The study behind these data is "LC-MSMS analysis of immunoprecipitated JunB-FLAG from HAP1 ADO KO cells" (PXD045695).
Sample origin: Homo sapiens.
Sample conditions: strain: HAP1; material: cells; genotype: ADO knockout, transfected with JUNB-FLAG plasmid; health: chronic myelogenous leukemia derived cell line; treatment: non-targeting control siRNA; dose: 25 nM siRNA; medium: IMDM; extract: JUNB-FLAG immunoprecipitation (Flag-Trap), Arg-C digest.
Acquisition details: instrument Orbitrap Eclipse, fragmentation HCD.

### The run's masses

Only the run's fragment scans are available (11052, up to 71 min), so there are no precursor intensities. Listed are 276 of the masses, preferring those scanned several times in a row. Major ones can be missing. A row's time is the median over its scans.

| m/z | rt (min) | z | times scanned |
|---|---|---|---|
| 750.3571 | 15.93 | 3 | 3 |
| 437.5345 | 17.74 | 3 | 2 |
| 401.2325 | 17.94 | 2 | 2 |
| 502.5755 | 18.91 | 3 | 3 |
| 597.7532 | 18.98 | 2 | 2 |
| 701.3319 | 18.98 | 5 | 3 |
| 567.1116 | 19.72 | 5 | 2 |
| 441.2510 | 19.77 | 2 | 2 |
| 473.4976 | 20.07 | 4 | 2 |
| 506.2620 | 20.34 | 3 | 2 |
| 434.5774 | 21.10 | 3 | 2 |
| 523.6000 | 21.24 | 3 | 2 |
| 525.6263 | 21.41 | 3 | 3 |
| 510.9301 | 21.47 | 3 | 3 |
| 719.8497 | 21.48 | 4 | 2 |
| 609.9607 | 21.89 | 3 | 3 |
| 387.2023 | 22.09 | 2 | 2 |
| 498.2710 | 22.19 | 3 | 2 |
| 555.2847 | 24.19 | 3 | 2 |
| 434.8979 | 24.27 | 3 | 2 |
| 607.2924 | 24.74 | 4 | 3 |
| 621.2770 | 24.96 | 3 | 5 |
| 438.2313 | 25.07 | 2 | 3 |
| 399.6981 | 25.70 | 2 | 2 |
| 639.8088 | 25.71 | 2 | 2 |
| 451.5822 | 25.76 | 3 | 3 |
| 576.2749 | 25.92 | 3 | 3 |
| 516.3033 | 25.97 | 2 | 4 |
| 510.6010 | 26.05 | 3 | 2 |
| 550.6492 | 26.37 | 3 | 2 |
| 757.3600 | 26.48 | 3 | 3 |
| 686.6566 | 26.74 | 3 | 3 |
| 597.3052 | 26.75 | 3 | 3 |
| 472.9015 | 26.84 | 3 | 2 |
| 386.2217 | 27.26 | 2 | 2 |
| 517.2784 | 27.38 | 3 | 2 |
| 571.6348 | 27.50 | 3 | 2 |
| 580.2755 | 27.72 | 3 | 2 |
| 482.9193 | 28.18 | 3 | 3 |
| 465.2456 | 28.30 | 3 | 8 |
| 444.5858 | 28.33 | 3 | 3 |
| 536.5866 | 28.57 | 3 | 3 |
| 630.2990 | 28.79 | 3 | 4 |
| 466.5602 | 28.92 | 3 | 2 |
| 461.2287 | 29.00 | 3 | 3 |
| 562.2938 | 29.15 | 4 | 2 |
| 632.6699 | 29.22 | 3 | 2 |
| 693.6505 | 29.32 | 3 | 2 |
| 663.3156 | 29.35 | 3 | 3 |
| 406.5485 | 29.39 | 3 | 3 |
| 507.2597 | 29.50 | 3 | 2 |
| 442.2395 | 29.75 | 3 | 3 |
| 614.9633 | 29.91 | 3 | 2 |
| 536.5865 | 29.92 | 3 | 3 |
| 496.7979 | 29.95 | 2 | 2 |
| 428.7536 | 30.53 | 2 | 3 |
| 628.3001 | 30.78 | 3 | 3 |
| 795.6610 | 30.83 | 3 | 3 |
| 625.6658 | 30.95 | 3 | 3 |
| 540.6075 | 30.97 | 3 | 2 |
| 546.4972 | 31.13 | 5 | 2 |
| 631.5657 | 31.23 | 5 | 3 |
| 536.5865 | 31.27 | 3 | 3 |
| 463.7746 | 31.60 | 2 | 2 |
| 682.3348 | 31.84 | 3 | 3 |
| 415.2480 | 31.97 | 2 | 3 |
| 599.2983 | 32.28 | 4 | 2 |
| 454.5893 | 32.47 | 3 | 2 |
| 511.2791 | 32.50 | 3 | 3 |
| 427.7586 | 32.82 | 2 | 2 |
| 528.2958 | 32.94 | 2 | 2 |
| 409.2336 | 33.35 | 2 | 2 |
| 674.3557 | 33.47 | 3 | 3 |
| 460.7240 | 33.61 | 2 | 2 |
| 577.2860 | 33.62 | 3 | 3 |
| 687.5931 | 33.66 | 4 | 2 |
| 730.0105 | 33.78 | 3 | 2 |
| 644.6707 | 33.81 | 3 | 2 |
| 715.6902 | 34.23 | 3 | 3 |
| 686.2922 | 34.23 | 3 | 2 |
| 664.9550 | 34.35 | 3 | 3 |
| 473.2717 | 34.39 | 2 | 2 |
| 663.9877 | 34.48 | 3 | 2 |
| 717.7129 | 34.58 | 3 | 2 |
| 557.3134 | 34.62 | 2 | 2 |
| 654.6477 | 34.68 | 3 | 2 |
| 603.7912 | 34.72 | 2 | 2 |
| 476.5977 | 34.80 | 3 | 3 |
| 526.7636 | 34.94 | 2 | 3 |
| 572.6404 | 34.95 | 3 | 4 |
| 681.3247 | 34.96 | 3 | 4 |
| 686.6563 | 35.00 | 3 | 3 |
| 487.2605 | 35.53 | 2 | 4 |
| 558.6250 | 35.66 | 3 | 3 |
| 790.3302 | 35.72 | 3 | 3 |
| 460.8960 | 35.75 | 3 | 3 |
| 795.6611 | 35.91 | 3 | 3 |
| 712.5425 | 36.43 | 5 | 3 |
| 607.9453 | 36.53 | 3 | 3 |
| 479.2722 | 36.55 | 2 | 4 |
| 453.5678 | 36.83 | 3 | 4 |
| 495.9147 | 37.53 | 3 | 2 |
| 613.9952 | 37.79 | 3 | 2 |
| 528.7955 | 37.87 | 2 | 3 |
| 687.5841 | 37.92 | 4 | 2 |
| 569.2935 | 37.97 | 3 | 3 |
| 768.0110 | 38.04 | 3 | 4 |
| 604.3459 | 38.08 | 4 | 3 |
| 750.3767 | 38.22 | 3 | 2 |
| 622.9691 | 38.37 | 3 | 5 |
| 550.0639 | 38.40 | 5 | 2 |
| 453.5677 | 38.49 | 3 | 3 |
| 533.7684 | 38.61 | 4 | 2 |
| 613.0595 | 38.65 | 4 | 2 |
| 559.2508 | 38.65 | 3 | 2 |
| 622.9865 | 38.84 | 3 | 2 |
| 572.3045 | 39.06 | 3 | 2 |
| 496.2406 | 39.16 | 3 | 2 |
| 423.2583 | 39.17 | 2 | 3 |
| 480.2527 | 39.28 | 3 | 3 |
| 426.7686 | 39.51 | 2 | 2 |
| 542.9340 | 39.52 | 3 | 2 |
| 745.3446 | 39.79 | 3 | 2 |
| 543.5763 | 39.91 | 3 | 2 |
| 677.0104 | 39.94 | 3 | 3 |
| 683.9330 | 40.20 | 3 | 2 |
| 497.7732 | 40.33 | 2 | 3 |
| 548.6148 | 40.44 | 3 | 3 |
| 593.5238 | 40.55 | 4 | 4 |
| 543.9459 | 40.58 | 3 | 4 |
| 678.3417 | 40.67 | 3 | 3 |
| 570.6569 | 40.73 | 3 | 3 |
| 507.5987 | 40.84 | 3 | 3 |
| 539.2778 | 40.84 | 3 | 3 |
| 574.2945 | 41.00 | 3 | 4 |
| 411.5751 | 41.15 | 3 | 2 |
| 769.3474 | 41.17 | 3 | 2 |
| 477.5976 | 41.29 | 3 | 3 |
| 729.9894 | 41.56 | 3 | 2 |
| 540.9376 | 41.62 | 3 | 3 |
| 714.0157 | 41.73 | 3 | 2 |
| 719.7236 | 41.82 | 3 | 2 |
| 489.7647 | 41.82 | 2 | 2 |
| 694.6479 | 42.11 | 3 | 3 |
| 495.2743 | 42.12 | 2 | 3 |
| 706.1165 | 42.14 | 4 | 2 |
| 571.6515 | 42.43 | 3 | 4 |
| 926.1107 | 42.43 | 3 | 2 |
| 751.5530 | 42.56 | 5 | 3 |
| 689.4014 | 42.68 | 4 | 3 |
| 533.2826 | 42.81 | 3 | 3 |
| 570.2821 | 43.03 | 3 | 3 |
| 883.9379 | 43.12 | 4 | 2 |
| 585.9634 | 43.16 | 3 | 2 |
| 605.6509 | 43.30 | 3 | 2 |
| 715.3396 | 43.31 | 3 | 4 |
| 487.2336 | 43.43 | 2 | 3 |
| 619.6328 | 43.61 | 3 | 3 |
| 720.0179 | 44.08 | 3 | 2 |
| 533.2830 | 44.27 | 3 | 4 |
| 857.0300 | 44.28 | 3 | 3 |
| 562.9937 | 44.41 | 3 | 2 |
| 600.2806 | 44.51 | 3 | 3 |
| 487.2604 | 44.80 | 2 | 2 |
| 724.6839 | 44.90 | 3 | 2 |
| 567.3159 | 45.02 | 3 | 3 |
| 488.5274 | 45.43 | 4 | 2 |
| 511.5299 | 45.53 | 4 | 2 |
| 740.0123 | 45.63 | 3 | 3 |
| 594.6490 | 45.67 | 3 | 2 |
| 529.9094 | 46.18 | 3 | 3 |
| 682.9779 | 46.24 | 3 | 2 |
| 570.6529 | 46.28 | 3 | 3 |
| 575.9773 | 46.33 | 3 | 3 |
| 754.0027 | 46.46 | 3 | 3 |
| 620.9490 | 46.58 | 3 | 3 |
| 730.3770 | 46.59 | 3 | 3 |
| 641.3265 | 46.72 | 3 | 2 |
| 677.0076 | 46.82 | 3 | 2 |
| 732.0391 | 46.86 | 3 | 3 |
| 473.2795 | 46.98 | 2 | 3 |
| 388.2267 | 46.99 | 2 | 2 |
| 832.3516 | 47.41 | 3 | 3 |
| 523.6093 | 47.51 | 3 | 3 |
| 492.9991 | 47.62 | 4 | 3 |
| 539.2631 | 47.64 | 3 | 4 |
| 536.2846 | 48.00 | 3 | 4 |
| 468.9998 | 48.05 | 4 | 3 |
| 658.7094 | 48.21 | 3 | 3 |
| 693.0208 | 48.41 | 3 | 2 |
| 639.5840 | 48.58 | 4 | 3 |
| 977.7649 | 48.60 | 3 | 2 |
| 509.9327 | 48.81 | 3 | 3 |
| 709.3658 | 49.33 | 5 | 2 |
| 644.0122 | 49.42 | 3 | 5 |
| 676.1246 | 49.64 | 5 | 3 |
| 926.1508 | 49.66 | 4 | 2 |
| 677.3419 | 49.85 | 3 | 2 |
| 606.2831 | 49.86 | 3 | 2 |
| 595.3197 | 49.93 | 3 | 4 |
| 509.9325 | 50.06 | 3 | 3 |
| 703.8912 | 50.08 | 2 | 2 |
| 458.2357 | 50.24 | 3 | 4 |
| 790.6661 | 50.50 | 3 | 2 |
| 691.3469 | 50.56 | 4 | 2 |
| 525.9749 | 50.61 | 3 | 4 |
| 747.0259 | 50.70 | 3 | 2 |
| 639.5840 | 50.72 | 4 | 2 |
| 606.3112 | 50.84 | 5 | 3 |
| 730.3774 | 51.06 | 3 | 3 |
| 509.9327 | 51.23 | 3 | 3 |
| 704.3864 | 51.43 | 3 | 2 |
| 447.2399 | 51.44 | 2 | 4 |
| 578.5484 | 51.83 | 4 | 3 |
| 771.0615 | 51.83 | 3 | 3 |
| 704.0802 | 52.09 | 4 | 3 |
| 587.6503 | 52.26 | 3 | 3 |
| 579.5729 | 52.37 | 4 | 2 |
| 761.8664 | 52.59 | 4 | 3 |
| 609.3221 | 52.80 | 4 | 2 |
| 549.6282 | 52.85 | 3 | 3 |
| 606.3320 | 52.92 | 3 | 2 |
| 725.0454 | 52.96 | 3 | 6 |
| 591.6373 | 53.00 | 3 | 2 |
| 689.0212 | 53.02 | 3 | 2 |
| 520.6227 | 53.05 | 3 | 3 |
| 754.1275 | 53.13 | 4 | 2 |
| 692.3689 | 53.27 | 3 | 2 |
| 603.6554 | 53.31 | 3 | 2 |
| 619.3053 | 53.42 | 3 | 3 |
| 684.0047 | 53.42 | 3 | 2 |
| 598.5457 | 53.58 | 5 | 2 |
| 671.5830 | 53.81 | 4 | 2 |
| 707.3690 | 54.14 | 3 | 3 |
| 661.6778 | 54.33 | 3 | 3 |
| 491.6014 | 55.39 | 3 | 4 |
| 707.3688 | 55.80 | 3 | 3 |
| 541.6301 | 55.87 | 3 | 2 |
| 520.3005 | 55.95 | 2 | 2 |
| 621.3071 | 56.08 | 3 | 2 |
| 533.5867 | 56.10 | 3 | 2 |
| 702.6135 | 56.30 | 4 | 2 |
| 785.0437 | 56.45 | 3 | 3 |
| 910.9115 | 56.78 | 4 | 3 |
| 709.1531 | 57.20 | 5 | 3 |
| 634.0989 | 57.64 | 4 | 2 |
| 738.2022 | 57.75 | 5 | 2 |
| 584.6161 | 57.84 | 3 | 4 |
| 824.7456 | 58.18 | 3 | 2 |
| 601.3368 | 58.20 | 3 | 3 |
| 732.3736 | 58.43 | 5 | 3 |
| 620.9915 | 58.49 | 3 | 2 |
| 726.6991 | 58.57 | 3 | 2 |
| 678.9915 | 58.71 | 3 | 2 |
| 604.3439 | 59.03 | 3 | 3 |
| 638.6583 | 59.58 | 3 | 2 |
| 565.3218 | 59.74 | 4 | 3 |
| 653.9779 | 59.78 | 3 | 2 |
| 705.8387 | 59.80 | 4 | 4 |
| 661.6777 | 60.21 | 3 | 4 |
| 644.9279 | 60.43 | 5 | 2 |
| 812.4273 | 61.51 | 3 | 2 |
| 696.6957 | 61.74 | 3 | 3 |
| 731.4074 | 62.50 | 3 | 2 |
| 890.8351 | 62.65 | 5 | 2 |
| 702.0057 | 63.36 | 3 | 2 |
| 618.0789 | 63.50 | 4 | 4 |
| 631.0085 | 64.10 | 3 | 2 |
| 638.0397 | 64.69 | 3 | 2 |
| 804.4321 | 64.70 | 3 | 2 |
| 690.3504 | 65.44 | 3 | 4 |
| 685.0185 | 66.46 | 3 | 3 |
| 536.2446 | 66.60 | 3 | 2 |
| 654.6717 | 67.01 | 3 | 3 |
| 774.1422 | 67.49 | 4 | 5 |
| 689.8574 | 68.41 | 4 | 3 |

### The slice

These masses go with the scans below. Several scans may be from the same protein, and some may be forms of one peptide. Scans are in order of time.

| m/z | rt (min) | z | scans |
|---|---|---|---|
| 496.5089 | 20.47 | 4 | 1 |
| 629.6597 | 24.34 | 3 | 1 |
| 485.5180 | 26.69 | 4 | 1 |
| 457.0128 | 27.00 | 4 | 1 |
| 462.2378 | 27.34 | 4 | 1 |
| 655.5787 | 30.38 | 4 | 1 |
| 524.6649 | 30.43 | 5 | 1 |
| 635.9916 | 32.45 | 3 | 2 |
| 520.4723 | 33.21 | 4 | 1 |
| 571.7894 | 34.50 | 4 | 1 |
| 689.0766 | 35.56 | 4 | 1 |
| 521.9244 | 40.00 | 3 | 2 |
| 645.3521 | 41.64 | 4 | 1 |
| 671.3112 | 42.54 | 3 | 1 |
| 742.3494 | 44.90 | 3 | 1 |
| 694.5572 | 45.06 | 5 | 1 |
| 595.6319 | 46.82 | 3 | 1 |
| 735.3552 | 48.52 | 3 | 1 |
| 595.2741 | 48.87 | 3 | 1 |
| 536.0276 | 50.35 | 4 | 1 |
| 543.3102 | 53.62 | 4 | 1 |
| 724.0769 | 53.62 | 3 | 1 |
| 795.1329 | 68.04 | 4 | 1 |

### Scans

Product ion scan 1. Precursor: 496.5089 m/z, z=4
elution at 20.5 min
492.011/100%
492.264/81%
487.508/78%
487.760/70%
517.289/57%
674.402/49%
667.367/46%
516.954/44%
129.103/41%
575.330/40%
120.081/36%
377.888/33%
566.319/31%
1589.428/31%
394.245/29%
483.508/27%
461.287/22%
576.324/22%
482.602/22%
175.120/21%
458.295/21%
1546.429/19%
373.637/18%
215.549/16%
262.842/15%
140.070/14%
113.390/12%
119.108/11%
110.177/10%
Peptide: EGTFSKSDSEKIVNGTKR
Confidence: 0.99
Peak assignments:
m/z 175.120: y1
m/z 461.287: y4
m/z 575.330: y5
m/z 674.402: y6
m/z 394.245: y7^2
m/z 458.295: y8^2
m/z 377.888: y10^3
m/z 667.367: y12^2
m/z 516.954: y14^3
m/z 492.011: precursor-H2O^4
m/z 492.264: precursor-NH3^4
m/z 120.081: F immonium
m/z 517.289: y14^3 iso1

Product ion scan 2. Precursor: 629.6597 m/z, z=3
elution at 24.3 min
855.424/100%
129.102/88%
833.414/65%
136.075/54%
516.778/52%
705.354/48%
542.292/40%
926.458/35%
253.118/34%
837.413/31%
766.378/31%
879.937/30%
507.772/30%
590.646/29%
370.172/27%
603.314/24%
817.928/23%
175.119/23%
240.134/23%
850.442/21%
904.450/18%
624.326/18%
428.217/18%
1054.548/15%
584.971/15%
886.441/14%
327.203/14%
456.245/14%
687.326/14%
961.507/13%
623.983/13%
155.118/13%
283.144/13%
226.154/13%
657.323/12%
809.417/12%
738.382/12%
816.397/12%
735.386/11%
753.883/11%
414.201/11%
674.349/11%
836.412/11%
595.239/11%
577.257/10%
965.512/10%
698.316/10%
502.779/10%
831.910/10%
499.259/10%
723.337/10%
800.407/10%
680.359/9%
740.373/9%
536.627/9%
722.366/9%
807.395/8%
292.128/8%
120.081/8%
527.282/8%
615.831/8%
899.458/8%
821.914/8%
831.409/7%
Peptide: KPSSAAYQKAPTKEFYA
Confidence: 0.99
Peak assignments:
m/z 253.118: y2
m/z 657.323: y5
m/z 855.424: y7
m/z 428.217: y7^2
m/z 926.458: y8
m/z 1054.548: y9
m/z 831.409: y15^2
m/z 879.937: y16^2
m/z 226.154: b2
m/z 542.292: b6
m/z 705.354: b7
m/z 833.414: b8
m/z 961.507: b9
m/z 516.778: b10^2
m/z 615.831: b12^2
m/z 817.928: b15^2
m/z 899.458: b16^2
m/z 837.413: y7-H2O
m/z 507.772: b10-H2O^2
m/z 735.386: b14-H2O^2
m/z 809.417: b15-NH3^2
m/z 623.983: precursor-NH3^3
m/z 292.128: internal-YQ
m/z 327.203: internal-PTK
m/z 456.245: internal-PTKE
m/z 577.257: internal-PSSAAY
m/z 603.314: internal-PTKEF
m/z 766.378: internal-PTKEFY
m/z 120.081: F immonium
m/z 136.075: Y immonium
m/z 831.910: y15^2 iso1

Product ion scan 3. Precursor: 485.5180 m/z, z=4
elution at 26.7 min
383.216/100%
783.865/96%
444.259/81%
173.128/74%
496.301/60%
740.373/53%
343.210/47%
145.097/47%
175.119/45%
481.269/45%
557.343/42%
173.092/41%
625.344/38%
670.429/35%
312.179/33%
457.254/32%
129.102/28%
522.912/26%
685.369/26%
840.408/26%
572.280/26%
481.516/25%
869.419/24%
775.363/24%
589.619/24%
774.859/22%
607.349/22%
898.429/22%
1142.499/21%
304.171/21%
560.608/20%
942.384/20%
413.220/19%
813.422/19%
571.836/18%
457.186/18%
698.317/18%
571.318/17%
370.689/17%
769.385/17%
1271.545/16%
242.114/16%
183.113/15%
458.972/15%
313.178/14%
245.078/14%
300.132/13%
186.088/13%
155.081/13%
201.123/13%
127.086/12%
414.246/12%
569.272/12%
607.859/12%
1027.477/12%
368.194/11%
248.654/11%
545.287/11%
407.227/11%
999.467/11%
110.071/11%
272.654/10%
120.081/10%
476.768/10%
Peptide: QVSKHAFSLKQLDNPAR
Confidence: 0.90
Peak assignments:
m/z 175.119: y1
m/z 343.210: y3
m/z 457.254: y4
m/z 572.280: y5
m/z 685.369: y6
m/z 813.422: y7
m/z 571.318: y10^2
m/z 481.269: precursor-NH3^4
m/z 110.071: H immonium
m/z 120.081: F immonium
m/z 481.516: precursor-NH3^4 iso1
Looks chimeric with: ATSLGRPEEEEDELAHR (4+, m/z 485.48): b2 173.092, y2 312.179, y3 383.216, y4 496.301, y5 625.344, y6 740.373, y7 869.419

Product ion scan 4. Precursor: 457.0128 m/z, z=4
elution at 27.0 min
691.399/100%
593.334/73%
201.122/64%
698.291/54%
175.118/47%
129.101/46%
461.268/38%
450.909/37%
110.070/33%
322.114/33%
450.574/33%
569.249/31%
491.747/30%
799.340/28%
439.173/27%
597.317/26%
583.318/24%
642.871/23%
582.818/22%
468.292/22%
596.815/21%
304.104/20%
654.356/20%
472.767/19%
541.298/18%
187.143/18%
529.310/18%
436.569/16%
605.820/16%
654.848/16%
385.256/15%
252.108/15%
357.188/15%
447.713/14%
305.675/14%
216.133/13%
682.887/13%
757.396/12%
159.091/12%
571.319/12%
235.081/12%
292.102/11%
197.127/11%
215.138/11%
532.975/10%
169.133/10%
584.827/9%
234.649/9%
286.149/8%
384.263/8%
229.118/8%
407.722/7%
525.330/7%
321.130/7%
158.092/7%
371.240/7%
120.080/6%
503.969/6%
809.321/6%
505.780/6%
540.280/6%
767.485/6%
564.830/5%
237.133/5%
Peptide: DLSKPVGALNKERLER
Confidence: 0.99
Peak assignments:
m/z 175.118: y1
m/z 472.767: y7^2
m/z 529.310: y8^2
m/z 564.830: y9^2
m/z 593.334: y10^2
m/z 642.871: y11^2
m/z 691.399: y12^2
m/z 461.268: y12^3
m/z 503.969: y13^3
m/z 532.975: y14^3
m/z 229.118: b2
m/z 541.298: b5
m/z 158.092: y1-NH3
m/z 286.149: y2-H2O
m/z 584.827: y10-NH3^2
m/z 682.887: y12-NH3^2
m/z 201.122: a2
Looks chimeric with: REAPRWDAPLR (3+, m/z 456.25): b3 357.188, y3 385.256, y5 571.319, y6 757.396

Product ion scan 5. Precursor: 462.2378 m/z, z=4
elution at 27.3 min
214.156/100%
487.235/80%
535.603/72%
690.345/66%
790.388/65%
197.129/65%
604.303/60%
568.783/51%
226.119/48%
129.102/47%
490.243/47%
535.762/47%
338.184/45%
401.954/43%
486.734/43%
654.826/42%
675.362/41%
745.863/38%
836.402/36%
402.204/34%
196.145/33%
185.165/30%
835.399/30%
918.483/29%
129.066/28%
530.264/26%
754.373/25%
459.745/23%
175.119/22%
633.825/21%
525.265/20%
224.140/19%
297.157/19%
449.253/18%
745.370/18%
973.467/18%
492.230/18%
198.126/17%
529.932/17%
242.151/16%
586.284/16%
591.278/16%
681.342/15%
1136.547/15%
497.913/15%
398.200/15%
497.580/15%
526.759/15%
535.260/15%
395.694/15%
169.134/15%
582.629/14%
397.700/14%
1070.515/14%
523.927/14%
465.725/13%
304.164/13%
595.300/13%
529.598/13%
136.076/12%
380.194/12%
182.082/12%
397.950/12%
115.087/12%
Peptide: QIPQATASMKDGKWER
Confidence: 0.99
Peak assignments:
m/z 175.119: y1
m/z 304.164: y2
m/z 490.243: y3
m/z 675.362: y5
m/z 338.184: y5^2
m/z 790.388: y6
m/z 395.694: y6^2
m/z 918.483: y7
m/z 459.745: y7^2
m/z 525.265: y8^2
m/z 1136.547: y9
m/z 568.783: y9^2
m/z 604.303: y10^2
m/z 654.826: y11^2
m/z 690.345: y12^2
m/z 754.373: y13^2
m/z 535.603: y14^3
m/z 401.954: y14^4
m/z 242.151: b2
m/z 595.300: y10-H2O^2
m/z 681.342: y12-H2O^2
m/z 745.370: y13-H2O^2
m/z 745.863: y13-NH3^2
m/z 224.140: b2-H2O
m/z 449.253: b4-H2O
m/z 214.156: a2
m/z 198.126: internal-PQ-CO
m/z 226.119: internal-PQ
m/z 297.157: internal-PQA
m/z 487.235: internal-DGKW
m/z 402.204: y14^4 iso1

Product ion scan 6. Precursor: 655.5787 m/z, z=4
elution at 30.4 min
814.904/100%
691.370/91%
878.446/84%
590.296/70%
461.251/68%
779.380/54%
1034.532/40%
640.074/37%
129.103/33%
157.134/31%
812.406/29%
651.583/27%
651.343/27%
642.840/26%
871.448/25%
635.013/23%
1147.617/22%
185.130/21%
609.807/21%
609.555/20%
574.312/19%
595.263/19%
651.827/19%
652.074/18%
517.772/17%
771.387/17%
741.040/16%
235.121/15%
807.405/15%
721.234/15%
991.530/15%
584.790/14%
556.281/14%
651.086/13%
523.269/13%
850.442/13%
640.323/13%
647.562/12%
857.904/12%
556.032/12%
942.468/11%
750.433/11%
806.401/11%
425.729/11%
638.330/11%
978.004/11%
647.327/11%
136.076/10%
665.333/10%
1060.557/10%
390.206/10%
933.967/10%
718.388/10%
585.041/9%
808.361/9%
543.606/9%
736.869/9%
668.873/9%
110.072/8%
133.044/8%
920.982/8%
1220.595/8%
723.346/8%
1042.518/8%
Peptide: ALVDHENVISC[+57.0215]PHLGASTKEAQSR
Confidence: 0.99
Peak assignments:
m/z 461.251: y4
m/z 590.296: y5
m/z 718.388: y6
m/z 1034.532: y10
m/z 517.772: y10^2
m/z 1147.617: y11
m/z 574.312: y11^2
m/z 642.840: y12^2
m/z 691.370: y13^2
m/z 771.387: y14^2
m/z 814.904: y15^2
m/z 543.606: y15^3
m/z 871.448: y16^2
m/z 920.982: y17^2
m/z 978.004: y18^2
m/z 1042.518: y19^2
m/z 741.040: y20^3
m/z 584.790: y21^4
m/z 812.406: y22^3
m/z 609.555: y22^4
m/z 185.130: b2
m/z 665.333: b6
m/z 779.380: b7
m/z 878.446: b8
m/z 991.530: b9
m/z 647.327: b6-H2O
m/z 1060.557: b10-H2O
m/z 1220.595: b11-H2O
m/z 942.468: b18-H2O^2
m/z 157.134: a2
m/z 651.086: precursor-H2O^4
m/z 235.121: internal-PH
m/z 110.072: H immonium
m/z 133.044: C(cam) immonium
m/z 585.041: y21^4 iso1
m/z 609.807: y22^4 iso1

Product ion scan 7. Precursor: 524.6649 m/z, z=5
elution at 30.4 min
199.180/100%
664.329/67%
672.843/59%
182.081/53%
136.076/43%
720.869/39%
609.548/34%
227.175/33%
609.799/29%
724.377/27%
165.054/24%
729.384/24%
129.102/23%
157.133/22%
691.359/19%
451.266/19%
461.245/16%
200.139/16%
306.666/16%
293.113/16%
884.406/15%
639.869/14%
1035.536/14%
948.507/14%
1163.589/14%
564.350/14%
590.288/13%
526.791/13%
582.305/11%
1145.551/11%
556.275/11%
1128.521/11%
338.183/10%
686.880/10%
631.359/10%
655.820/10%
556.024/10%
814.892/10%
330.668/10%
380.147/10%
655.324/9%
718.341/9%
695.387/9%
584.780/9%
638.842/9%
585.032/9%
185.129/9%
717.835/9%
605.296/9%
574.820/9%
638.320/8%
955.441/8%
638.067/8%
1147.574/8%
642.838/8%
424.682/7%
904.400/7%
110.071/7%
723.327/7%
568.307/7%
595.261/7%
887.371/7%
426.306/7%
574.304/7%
Same neutral mass as scan 6, in a different charge state and at about the same time. Recurring here: scan 6's b2, y4, y5, y11^2, y12^2, y13^2 and y15^2.
Peptide: ALVDHENVISC[+57.0215]PHLGASTKEAQSR
Confidence: 0.90
Peak assignments:
m/z 461.245: y4
m/z 590.288: y5
m/z 574.304: y11^2
m/z 642.838: y12^2
m/z 691.359: y13^2
m/z 814.892: y15^2
m/z 185.129: b2
m/z 157.133: a2
m/z 110.071: H immonium
Looks chimeric with: HGKYMAC[+57.0215]C[+57.0215]LLYR (3+, m/z 524.58): y2 338.183, y3 451.266, y4 564.350, y5 724.377, y6 884.406, y7 955.441

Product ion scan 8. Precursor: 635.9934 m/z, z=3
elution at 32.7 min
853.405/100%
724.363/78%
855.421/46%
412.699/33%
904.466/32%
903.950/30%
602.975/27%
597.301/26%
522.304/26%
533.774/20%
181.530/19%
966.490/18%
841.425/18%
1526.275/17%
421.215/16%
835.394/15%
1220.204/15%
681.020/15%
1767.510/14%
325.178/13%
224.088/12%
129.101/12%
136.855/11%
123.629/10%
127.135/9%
Peptide: VPGTKTQNNLESDYLAR
Confidence: 0.90
Peak assignments:
m/z 522.304: y4
m/z 724.363: y6
m/z 853.405: y7
m/z 966.490: y8
m/z 855.421: y15^2
m/z 903.950: y16^2
m/z 602.975: y16^3
m/z 835.394: y7-H2O

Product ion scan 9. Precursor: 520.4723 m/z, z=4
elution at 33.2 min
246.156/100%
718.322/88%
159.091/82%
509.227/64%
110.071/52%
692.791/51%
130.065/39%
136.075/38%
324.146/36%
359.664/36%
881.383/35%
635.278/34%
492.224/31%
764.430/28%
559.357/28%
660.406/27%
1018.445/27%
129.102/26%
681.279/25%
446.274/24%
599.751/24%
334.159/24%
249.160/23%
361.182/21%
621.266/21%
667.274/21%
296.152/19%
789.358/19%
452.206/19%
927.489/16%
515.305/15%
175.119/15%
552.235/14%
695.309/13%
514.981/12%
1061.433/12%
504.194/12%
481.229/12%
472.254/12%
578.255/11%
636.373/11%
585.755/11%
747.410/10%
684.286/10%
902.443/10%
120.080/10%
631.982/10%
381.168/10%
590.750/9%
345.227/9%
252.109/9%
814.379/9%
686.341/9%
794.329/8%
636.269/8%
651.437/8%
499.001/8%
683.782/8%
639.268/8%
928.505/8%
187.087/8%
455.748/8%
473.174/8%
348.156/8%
Peptide: HWGAGWDGGHHYPEMDAR
Confidence: 0.99
Peak assignments:
m/z 175.119: y1
m/z 246.156: y2
m/z 361.182: y3
m/z 492.224: y4
m/z 621.266: y5
m/z 718.322: y6
m/z 359.664: y6^2
m/z 881.383: y7
m/z 1018.445: y8
m/z 578.255: y9^2
m/z 635.278: y11^2
m/z 692.791: y12^2
m/z 324.146: b2
m/z 381.168: b3
m/z 452.206: b4
m/z 509.227: b5
m/z 695.309: b6
m/z 348.156: b6^2
m/z 1061.433: b10
m/z 599.751: b11^2
m/z 681.279: b12^2
m/z 794.329: b14^2
m/z 683.782: y12-H2O^2
m/z 684.286: y12-NH3^2
m/z 590.750: b11-H2O^2
m/z 296.152: a2
m/z 481.229: a5
m/z 252.109: internal-GGH
m/z 473.174: internal-PEMD
m/z 110.071: H immonium
m/z 136.075: Y immonium
m/z 159.091: W immonium
Looks chimeric with: IKGC[+57.0215]TDNLTLTVAR (3+, m/z 521.28): y3 345.227, y4 446.274, y5 559.357, y6 660.406, b7 789.358, b8 902.443

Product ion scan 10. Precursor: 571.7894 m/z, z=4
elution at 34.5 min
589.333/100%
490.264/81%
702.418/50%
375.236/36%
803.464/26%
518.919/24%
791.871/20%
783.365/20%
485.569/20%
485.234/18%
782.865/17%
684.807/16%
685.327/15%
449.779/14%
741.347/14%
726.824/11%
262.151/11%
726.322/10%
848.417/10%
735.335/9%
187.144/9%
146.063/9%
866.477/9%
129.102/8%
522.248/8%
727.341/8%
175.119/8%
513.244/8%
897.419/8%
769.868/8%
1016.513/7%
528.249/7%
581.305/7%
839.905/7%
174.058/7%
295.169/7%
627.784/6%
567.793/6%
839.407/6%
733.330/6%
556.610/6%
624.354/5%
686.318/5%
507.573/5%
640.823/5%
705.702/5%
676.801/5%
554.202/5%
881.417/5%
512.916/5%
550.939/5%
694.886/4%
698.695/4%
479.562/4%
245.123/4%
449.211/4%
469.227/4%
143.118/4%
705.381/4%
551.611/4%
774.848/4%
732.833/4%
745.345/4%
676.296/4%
Peptide: [+42.0106]-MENHKSNNKENITIVDISR
Confidence: 0.95
Peak assignments:
m/z 175.119: y1
m/z 262.151: y2
m/z 375.236: y3
m/z 490.264: y4
m/z 589.333: y5
m/z 295.169: y5^2
m/z 702.418: y6
m/z 803.464: y7
m/z 174.058: b1
m/z 554.202: b4
m/z 627.784: b10^2
m/z 684.807: b11^2
m/z 741.347: b12^2
m/z 791.871: b13^2
m/z 528.249: b13^3
m/z 848.417: b14^2
m/z 245.123: y2-NH3
m/z 449.779: y8-H2O^2
m/z 676.296: b11-NH3^2
m/z 732.833: b12-NH3^2
m/z 782.865: b13-H2O^2
m/z 783.365: b13-NH3^2
m/z 839.407: b14-H2O^2
m/z 839.905: b14-NH3^2
m/z 146.063: a1
m/z 676.801: b11-NH3^2 iso1
m/z 733.330: b12-NH3^2 iso1

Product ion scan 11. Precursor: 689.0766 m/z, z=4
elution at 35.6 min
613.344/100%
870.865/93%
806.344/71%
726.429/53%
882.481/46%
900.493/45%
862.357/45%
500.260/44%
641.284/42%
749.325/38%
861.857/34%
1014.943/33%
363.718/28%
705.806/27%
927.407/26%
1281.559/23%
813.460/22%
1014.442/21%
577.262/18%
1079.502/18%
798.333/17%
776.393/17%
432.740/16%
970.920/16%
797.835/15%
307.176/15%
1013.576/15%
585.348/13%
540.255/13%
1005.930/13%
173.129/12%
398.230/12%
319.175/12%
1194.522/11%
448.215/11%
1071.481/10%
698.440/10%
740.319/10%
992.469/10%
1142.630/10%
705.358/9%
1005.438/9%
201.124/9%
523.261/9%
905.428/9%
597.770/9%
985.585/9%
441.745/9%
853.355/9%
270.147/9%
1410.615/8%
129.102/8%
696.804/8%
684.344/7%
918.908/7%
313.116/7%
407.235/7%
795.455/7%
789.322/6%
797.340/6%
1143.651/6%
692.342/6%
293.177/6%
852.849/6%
Peptide: RASQGLLSSIENSESDSSEAKEEGSR
Confidence: 0.99
Peak assignments:
m/z 319.175: y3
m/z 448.215: y4
m/z 577.262: y5
m/z 705.358: y6
m/z 776.393: y7
m/z 905.428: y8
m/z 992.469: y9
m/z 1079.502: y10
m/z 540.255: y10^2
m/z 1194.522: y11
m/z 597.770: y11^2
m/z 1281.559: y12
m/z 641.284: y12^2
m/z 1410.615: y13
m/z 705.806: y13^2
m/z 749.325: y14^2
m/z 806.344: y15^2
m/z 870.865: y16^2
m/z 927.407: y17^2
m/z 970.920: y18^2
m/z 1014.442: y19^2
m/z 500.260: b5
m/z 613.344: b6
m/z 307.176: b6^2
m/z 726.429: b7
m/z 363.718: b7^2
m/z 813.460: b8
m/z 407.235: b8^2
m/z 900.493: b9
m/z 1013.576: b10
m/z 1142.630: b11
m/z 696.804: y13-H2O^2
m/z 740.319: y14-H2O^2
m/z 797.340: y15-H2O^2
m/z 797.835: y15-NH3^2
m/z 861.857: y16-H2O^2
m/z 862.357: y16-NH3^2
m/z 1005.438: y19-H2O^2
m/z 1005.930: y19-NH3^2
m/z 795.455: b8-H2O
m/z 398.230: b8-H2O^2
m/z 882.481: b9-H2O
m/z 441.745: b9-H2O^2
m/z 585.348: a6
m/z 985.585: a10
m/z 173.129: internal-LS-CO
m/z 201.124: internal-LS
m/z 798.333: y15-NH3^2 iso1
m/z 1014.943: y19^2 iso1

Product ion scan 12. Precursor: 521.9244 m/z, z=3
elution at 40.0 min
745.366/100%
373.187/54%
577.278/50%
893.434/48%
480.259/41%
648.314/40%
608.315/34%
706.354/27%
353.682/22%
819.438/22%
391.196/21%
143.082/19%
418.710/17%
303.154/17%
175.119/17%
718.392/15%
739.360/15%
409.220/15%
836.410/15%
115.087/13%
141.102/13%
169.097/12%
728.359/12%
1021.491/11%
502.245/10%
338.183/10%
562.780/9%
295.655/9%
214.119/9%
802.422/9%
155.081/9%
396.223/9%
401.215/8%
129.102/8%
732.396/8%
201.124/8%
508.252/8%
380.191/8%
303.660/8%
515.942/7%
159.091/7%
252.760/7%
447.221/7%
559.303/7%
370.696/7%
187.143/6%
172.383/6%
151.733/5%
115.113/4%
Peptide: AAADTLQGPMQAAYR
Confidence: 0.99
Peak assignments:
m/z 175.119: y1
m/z 338.183: y2
m/z 409.220: y3
m/z 480.259: y4
m/z 608.315: y5
m/z 739.360: y6
m/z 836.410: y7
m/z 418.710: y7^2
m/z 893.434: y8
m/z 447.221: y8^2
m/z 1021.491: y9
m/z 143.082: b2
m/z 214.119: b3
m/z 728.359: b8
m/z 115.087: a2
m/z 396.223: internal-LQGP

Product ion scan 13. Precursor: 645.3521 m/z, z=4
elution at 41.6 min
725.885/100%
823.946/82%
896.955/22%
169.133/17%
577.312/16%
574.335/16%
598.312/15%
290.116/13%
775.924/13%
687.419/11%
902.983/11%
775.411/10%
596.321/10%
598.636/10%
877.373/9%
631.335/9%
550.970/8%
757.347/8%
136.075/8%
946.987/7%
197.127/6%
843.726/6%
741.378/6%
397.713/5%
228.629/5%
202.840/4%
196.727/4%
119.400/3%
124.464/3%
Peptide: RDFAPPGQQKREAPVDVLTQIGR
Confidence: 0.60
Peak assignments:
m/z 574.335: y5
m/z 687.419: y6
m/z 741.378: b7
m/z 598.312: b16^3
m/z 631.335: b17^3

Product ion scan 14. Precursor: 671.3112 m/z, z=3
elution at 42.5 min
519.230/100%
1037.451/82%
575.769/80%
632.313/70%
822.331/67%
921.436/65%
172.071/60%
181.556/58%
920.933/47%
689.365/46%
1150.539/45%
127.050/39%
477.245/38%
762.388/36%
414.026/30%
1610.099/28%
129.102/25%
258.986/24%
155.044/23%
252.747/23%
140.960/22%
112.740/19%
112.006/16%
Peptide: GNSDDFILISKDDDGSSAR
Confidence: 0.90
Peak assignments:
m/z 477.245: y5
m/z 822.331: y8
m/z 1037.451: y10
m/z 519.230: y10^2
m/z 1150.539: y11
m/z 575.769: y11^2
m/z 632.313: y12^2
m/z 762.388: y14^2
m/z 920.933: y17^2
m/z 172.071: b2
m/z 155.044: b2-NH3
m/z 921.436: y17^2 iso1

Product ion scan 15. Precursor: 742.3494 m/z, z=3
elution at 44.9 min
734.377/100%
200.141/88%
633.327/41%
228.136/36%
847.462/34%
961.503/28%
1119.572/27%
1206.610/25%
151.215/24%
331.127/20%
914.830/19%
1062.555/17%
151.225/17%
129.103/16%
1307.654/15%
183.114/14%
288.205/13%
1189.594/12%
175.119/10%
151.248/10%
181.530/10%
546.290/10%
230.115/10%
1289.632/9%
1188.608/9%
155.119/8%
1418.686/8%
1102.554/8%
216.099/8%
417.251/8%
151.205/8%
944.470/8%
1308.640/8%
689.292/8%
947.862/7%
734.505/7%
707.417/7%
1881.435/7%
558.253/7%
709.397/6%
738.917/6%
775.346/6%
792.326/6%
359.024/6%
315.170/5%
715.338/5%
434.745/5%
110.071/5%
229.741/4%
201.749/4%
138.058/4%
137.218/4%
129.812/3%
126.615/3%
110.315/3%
Peptide: NISQDMTQTSGTNLTSEELR
Confidence: 0.99
Peak assignments:
m/z 175.119: y1
m/z 288.205: y2
m/z 417.251: y3
m/z 546.290: y4
m/z 633.327: y5
m/z 734.377: y6
m/z 847.462: y7
m/z 961.503: y8
m/z 1062.555: y9
m/z 1119.572: y10
m/z 1206.610: y11
m/z 1307.654: y12
m/z 228.136: b2
m/z 315.170: b3
m/z 558.253: b5
m/z 689.292: b6
m/z 944.470: y8-NH3
m/z 1102.554: y10-NH3
m/z 1188.608: y11-H2O
m/z 1189.594: y11-NH3
m/z 1289.632: y12-H2O
m/z 1418.686: y13-NH3
m/z 200.141: a2
m/z 216.099: internal-SQ
m/z 230.115: internal-TQ
m/z 331.127: internal-SQD

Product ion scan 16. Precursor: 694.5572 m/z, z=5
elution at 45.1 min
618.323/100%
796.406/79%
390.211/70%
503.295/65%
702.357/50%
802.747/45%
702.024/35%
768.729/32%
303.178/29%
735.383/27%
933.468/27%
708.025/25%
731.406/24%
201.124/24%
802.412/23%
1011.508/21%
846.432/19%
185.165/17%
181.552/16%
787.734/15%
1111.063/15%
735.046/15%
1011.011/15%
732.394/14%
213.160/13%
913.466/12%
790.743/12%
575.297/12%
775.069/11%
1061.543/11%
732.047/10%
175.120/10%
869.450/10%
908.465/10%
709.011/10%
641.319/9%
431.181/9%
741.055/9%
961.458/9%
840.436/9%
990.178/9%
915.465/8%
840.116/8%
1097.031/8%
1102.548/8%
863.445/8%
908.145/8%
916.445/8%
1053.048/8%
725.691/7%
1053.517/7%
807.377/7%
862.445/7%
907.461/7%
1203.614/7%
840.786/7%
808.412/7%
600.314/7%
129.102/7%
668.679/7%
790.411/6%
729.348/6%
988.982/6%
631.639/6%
Peptide: LVTAKTESVQYDHPNHTVTVTTISDLDLSGAR
Confidence: 0.90
Peak assignments:
m/z 175.120: y1
m/z 303.178: y3
m/z 390.211: y4
m/z 503.295: y5
m/z 618.323: y6
m/z 731.406: y7
m/z 846.432: y8
m/z 933.468: y9
m/z 213.160: b2
m/z 641.319: b17^3
m/z 1011.011: b18^2
m/z 1061.543: b19^2
m/z 708.025: b19^3
m/z 1111.063: b20^2
m/z 741.055: b20^3
m/z 808.412: b22^3
m/z 913.466: b25^3
m/z 600.314: y6-H2O
m/z 915.465: y9-H2O
m/z 916.445: y9-NH3
m/z 1102.548: b20-NH3^2
m/z 185.165: a2
m/z 201.124: internal-VT
m/z 431.181: internal-SDLD
m/z 1011.508: b18^2 iso1

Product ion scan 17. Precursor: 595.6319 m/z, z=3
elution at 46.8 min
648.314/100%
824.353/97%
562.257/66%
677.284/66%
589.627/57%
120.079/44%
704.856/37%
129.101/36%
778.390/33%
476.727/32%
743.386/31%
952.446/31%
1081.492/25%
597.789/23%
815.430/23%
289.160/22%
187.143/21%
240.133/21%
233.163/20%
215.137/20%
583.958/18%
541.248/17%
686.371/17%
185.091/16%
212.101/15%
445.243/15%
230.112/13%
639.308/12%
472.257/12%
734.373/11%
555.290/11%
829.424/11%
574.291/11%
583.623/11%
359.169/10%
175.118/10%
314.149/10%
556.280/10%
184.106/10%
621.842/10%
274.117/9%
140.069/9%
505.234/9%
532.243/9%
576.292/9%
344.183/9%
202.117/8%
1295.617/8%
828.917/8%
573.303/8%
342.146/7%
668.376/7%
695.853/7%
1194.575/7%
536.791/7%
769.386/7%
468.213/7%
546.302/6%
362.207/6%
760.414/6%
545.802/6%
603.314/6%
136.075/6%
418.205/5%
Peptide: QTFITLEKFDGSENR
Confidence: 0.99
Peak assignments:
m/z 175.118: y1
m/z 289.160: y2
m/z 418.205: y3
m/z 505.234: y4
m/z 562.257: y5
m/z 677.284: y6
m/z 824.353: y7
m/z 952.446: y8
m/z 476.727: y8^2
m/z 1081.492: y9
m/z 541.248: y9^2
m/z 1194.575: y10
m/z 597.789: y10^2
m/z 1295.617: y11
m/z 648.314: y11^2
m/z 704.856: y12^2
m/z 778.390: y13^2
m/z 828.917: y14^2
m/z 230.112: b2
m/z 468.213: y8-NH3^2
m/z 532.243: y9-H2O^2
m/z 639.308: y11-H2O^2
m/z 695.853: y12-H2O^2
m/z 769.386: y13-H2O^2
m/z 212.101: b2-H2O
m/z 359.169: b3-H2O
m/z 472.257: b4-H2O
m/z 573.303: b5-H2O
m/z 574.291: b5-NH3
m/z 815.430: b7-H2O
m/z 545.802: b9-H2O^2
m/z 603.314: b10-H2O^2
m/z 202.117: a2
m/z 589.627: precursor-H2O^3
m/z 187.143: internal-IT-CO
m/z 215.137: internal-IT
m/z 344.183: internal-TLE
m/z 362.207: internal-TFI
m/z 120.079: F immonium
m/z 546.302: b9-H2O^2 iso1
m/z 829.424: y14^2 iso1

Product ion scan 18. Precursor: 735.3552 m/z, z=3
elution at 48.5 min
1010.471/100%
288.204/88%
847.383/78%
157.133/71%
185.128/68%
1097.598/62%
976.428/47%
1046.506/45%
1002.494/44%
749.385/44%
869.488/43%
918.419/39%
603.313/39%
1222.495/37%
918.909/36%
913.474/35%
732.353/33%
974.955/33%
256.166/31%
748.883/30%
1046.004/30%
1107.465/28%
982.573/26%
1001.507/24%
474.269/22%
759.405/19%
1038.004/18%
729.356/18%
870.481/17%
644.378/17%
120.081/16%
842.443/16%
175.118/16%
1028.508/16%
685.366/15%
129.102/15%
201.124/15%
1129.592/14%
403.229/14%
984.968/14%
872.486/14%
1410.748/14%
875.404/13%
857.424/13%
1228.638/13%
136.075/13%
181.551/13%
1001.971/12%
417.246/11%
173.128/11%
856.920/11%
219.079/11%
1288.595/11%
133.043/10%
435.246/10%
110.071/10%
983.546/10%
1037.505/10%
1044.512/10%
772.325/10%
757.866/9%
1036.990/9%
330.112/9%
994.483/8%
Peptide: ALALSRQEIDMEDEEADLR
Confidence: 0.99
Peak assignments:
m/z 175.118: y1
m/z 288.204: y2
m/z 403.229: y3
m/z 474.269: y4
m/z 603.313: y5
m/z 732.353: y6
m/z 847.383: y7
m/z 976.428: y8
m/z 1107.465: y9
m/z 1222.495: y10
m/z 918.419: y15^2
m/z 974.955: y16^2
m/z 1010.471: y17^2
m/z 185.128: b2
m/z 256.166: b3
m/z 869.488: b8
m/z 435.246: b8^2
m/z 982.573: b9
m/z 1097.598: b10
m/z 1228.638: b11
m/z 1001.971: y17-NH3^2
m/z 157.133: a2
m/z 729.356: precursor-H2O^3
m/z 173.128: internal-LS-CO
m/z 201.124: internal-LS

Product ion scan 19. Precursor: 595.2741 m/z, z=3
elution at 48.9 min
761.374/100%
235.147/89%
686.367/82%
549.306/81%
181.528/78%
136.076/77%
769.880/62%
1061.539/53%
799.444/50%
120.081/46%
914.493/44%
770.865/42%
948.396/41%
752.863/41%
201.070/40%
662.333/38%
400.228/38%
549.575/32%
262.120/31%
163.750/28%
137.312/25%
Peptide: MNSEFNFDLHTVSSR
Confidence: 0.90
Peak assignments:
m/z 549.306: y5
m/z 686.367: y6
m/z 799.444: y7
m/z 400.228: y7^2
m/z 914.493: y8
m/z 1061.539: y9
m/z 769.880: y13^2
m/z 761.374: y13-NH3^2
m/z 120.081: F immonium

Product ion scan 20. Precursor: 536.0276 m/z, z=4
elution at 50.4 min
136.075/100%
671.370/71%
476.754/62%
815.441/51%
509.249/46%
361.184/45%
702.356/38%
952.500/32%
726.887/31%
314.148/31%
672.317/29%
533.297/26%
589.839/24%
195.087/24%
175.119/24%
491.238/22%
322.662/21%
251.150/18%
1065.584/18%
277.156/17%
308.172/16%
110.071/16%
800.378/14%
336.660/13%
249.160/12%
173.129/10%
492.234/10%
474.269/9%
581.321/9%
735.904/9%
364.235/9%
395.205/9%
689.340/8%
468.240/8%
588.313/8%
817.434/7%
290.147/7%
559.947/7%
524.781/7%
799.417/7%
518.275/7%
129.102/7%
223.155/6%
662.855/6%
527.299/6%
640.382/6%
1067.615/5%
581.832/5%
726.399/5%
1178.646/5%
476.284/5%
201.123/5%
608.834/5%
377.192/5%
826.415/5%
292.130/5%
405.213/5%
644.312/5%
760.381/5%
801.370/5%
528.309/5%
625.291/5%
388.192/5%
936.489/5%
Peptide: GHLSNYQYLLHLNNLADR
Confidence: 0.99
Peak assignments:
m/z 175.119: y1
m/z 290.147: y2
m/z 361.184: y3
m/z 474.269: y4
m/z 588.313: y5
m/z 702.356: y6
m/z 815.441: y7
m/z 952.500: y8
m/z 476.754: y8^2
m/z 1065.584: y9
m/z 533.297: y9^2
m/z 589.839: y10^2
m/z 671.370: y11^2
m/z 195.087: b2
m/z 308.172: b3
m/z 395.205: b4
m/z 509.249: b5
m/z 672.317: b6
m/z 336.660: b6^2
m/z 800.378: b7
m/z 468.240: y8-NH3^2
m/z 524.781: y9-NH3^2
m/z 581.321: y10-NH3^2
m/z 662.855: y11-NH3^2
m/z 726.399: y12-H2O^2
m/z 726.887: y12-NH3^2
m/z 377.192: b4-H2O
m/z 491.238: b5-H2O
m/z 173.129: internal-LS-CO
m/z 201.123: internal-LS
m/z 223.155: internal-HL-CO
m/z 249.160: internal-YL-CO
m/z 251.150: internal-HL
m/z 277.156: internal-YL
m/z 292.130: internal-YQ
m/z 364.235: internal-LLH
m/z 405.213: internal-QYL
m/z 527.299: internal-YLLH
m/z 110.071: H immonium
m/z 136.075: Y immonium

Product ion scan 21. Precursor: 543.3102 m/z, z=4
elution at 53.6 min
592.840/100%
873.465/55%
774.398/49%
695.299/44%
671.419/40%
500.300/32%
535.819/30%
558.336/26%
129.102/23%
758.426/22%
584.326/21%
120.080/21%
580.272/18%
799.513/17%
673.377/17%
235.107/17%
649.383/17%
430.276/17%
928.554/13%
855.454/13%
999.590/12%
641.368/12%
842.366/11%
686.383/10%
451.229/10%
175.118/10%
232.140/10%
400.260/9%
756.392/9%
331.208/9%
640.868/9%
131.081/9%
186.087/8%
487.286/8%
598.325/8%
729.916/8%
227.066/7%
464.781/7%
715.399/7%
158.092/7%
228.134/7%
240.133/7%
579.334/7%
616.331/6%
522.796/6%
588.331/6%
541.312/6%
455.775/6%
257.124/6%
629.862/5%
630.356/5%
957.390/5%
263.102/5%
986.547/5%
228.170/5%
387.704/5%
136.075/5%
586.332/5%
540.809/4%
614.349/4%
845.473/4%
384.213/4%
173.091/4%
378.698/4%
Peptide: SATKVTADVINAAEKLQVVGR
Confidence: 0.99
Peak assignments:
m/z 175.118: y1
m/z 232.140: y2
m/z 331.208: y3
m/z 430.276: y4
m/z 558.336: y5
m/z 671.419: y6
m/z 799.513: y7
m/z 400.260: y7^2
m/z 928.554: y8
m/z 464.781: y8^2
m/z 999.590: y9
m/z 500.300: y9^2
m/z 535.819: y10^2
m/z 592.840: y11^2
m/z 649.383: y12^2
m/z 487.286: b5
m/z 588.331: b6
m/z 774.398: b8
m/z 387.704: b8^2
m/z 873.465: b9
m/z 986.547: b10
m/z 158.092: y1-NH3
m/z 541.312: y5-NH3
m/z 455.775: y8-H2O^2
m/z 584.326: y11-NH3^2
m/z 640.868: y12-NH3^2
m/z 756.392: b8-H2O
m/z 378.698: b8-H2O^2
m/z 855.454: b9-H2O
m/z 131.081: a2
m/z 845.473: a9
m/z 173.091: internal-AT
m/z 186.087: internal-NA
m/z 228.134: internal-IN
m/z 228.170: internal-KV
m/z 257.124: internal-NAA
m/z 641.368: y12-NH3^2 iso1

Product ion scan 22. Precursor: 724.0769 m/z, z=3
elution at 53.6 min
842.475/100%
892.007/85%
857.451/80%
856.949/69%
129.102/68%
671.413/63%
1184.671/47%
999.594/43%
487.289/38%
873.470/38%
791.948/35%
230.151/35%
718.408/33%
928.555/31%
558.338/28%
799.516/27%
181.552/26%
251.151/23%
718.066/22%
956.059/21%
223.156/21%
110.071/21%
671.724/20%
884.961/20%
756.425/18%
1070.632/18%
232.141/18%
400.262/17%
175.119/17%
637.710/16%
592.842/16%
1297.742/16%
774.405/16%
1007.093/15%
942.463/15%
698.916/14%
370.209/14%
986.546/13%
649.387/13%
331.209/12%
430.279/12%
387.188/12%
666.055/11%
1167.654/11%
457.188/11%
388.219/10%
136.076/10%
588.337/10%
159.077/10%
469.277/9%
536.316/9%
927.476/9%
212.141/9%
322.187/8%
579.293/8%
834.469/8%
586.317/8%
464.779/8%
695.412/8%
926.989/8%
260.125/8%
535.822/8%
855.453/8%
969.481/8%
The same neutral mass as scan 21, at another charge and at about the same time. Recurring here: that scan's y7, y7^2, y8, y8^2, y9, y10^2, y11^2 and y12^2.
Peptide: SATKVTADVINAAEKLQVVGR
Confidence: 0.99
Peak assignments:
m/z 175.119: y1
m/z 232.141: y2
m/z 331.209: y3
m/z 430.279: y4
m/z 558.338: y5
m/z 671.413: y6
m/z 799.516: y7
m/z 400.262: y7^2
m/z 928.555: y8
m/z 464.779: y8^2
m/z 999.594: y9
m/z 1070.632: y10
m/z 535.822: y10^2
m/z 1184.671: y11
m/z 592.842: y11^2
m/z 1297.742: y12
m/z 649.387: y12^2
m/z 698.916: y13^2
m/z 756.425: y14^2
m/z 791.948: y15^2
m/z 842.475: y16^2
m/z 892.007: y17^2
m/z 956.059: y18^2
m/z 637.710: y18^3
m/z 159.077: b2
m/z 260.125: b3
m/z 388.219: b4
m/z 487.289: b5
m/z 588.337: b6
m/z 774.405: b8
m/z 873.470: b9
m/z 986.546: b10
m/z 586.317: b12^2
m/z 1167.654: y11-NH3
m/z 370.209: b4-H2O
m/z 469.277: b5-H2O
m/z 855.453: b9-H2O
m/z 718.066: precursor-H2O^3
m/z 718.408: precursor-NH3^3
m/z 212.141: internal-TK-H2O
m/z 230.151: internal-TK
m/z 387.188: internal-VTAD

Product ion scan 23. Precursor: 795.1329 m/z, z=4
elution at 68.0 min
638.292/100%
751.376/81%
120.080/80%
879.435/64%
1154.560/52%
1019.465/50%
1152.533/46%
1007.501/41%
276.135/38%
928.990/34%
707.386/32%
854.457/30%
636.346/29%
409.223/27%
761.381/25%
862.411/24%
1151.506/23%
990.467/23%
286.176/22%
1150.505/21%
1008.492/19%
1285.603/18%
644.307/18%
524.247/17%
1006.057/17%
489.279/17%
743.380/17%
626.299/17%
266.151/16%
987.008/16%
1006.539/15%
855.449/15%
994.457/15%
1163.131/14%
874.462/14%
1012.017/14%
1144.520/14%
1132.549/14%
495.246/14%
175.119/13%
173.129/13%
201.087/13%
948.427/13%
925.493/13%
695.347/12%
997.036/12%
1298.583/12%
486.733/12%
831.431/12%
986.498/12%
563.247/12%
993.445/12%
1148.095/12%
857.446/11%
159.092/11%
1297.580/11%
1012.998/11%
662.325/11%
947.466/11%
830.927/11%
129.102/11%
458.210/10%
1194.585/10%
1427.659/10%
Peptide: EAFQSVVLPAFEKSC[+57.0215]QAMFQQINDSFR
Confidence: 0.99
Peak assignments:
m/z 175.119: y1
m/z 409.223: y3
m/z 524.247: y4
m/z 638.292: y5
m/z 751.376: y6
m/z 879.435: y7
m/z 1007.501: y8
m/z 1154.560: y9
m/z 1285.603: y10
m/z 1152.533: y19^2
m/z 201.087: b2
m/z 563.247: b5
m/z 761.381: b7
m/z 874.462: b8
m/z 862.411: y7-NH3
m/z 990.467: y8-NH3
m/z 495.246: y8-H2O^2
m/z 458.210: b4-H2O
m/z 644.307: b6-H2O
m/z 743.380: b7-H2O
m/z 857.446: b8-NH3
m/z 276.135: internal-FQ
m/z 286.176: internal-SVV
m/z 120.080: F immonium

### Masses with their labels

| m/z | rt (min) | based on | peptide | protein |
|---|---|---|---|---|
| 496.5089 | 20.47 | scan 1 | EGTFSKSDSEKIVNGTKR | RIF1 |
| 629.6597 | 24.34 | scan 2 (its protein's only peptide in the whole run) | KPSSAAYQKAPTKEFYA | SDC2 (rests on one peptide) |
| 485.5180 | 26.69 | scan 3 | QVSKHAFSLKQLDNPAR | USP5 |
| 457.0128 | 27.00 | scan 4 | DLSKPVGALNKERLER | NSMAF |
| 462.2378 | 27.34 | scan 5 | QIPQATASMKDGKWER | PHGDH |
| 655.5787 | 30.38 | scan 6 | ALVDHENVISC[+57.0215]PHLGASTKEAQSR | PHGDH |
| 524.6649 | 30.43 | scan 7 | ALVDHENVISC[+57.0215]PHLGASTKEAQSR | PHGDH |
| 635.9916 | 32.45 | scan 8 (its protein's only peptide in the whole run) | VPGTKTQNNLESDYLAR | Uncharacterized protein FLJ45252 (Q6ZSR9) (rests on one peptide) |
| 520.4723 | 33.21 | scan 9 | HWGAGWDGGHHYPEMDAR | CDC42EP1 |
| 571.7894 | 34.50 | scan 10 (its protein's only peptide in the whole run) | [+42.0106]-MENHKSNNKENITIVDISR | TMEM126A (rests on one peptide) |
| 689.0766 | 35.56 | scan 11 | RASQGLLSSIENSESDSSEAKEEGSR | RIF1 |
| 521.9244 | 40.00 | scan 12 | AAADTLQGPMQAAYR | EDC4 |
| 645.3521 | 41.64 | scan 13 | RDFAPPGQQKREAPVDVLTQIGR (uncertain) | TMEM109, if the peptide is right |
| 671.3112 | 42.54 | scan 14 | GNSDDFILISKDDDGSSAR | TBC1D5 |
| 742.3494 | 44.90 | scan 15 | NISQDMTQTSGTNLTSEELR | ATXN3 |
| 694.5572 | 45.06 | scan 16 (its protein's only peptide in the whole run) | LVTAKTESVQYDHPNHTVTVTTISDLDLSGAR | NOL12 (rests on one peptide) |
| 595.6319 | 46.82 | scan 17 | QTFITLEKFDGSENR | RIF1 |
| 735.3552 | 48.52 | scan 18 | ALALSRQEIDMEDEEADLR | ATXN3 |
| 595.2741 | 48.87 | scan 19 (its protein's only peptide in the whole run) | MNSEFNFDLHTVSSR | ALMS1 (rests on one peptide) |
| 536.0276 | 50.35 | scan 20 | GHLSNYQYLLHLNNLADR | NSMAF |
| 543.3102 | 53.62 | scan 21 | SATKVTADVINAAEKLQVVGR | PHGDH |
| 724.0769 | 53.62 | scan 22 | SATKVTADVINAAEKLQVVGR | PHGDH |
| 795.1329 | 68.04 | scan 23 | EAFQSVVLPAFEKSC[+57.0215]QAMFQQINDSFR | EDC4 |

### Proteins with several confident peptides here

- Scans 1, 11 and 17: 3 peptides of Telomere-associated protein RIF1 (RIF1, Q5UIP0). These scans cover residues 1219-1233, 1269-1286 and 1540-1565 of its 2472 residues.
- Scans 4 and 20: 2 peptides of Protein FAN (NSMAF, Q92636). These scans cover residues 308-325 and 358-373 of its 917 residues.
- Scans 5, 6, 7, 21 and 22: 3 peptides of D-3-phosphoglycerate dehydrogenase (PHGDH, O43175). These scans cover residues 55-75, 120-135 and 271-294 of its 533 residues.
- Scans 12 and 23: 2 peptides of Enhancer of mRNA-decapping protein 4 (EDC4, Q6P2E9). These scans cover residues 1101-1142 of its 1401 residues.
- Scans 15 and 18: 2 peptides of Ataxin-3 (ATXN3, P54252). These scans cover residues 232-250 and 263-282 of its 361 residues.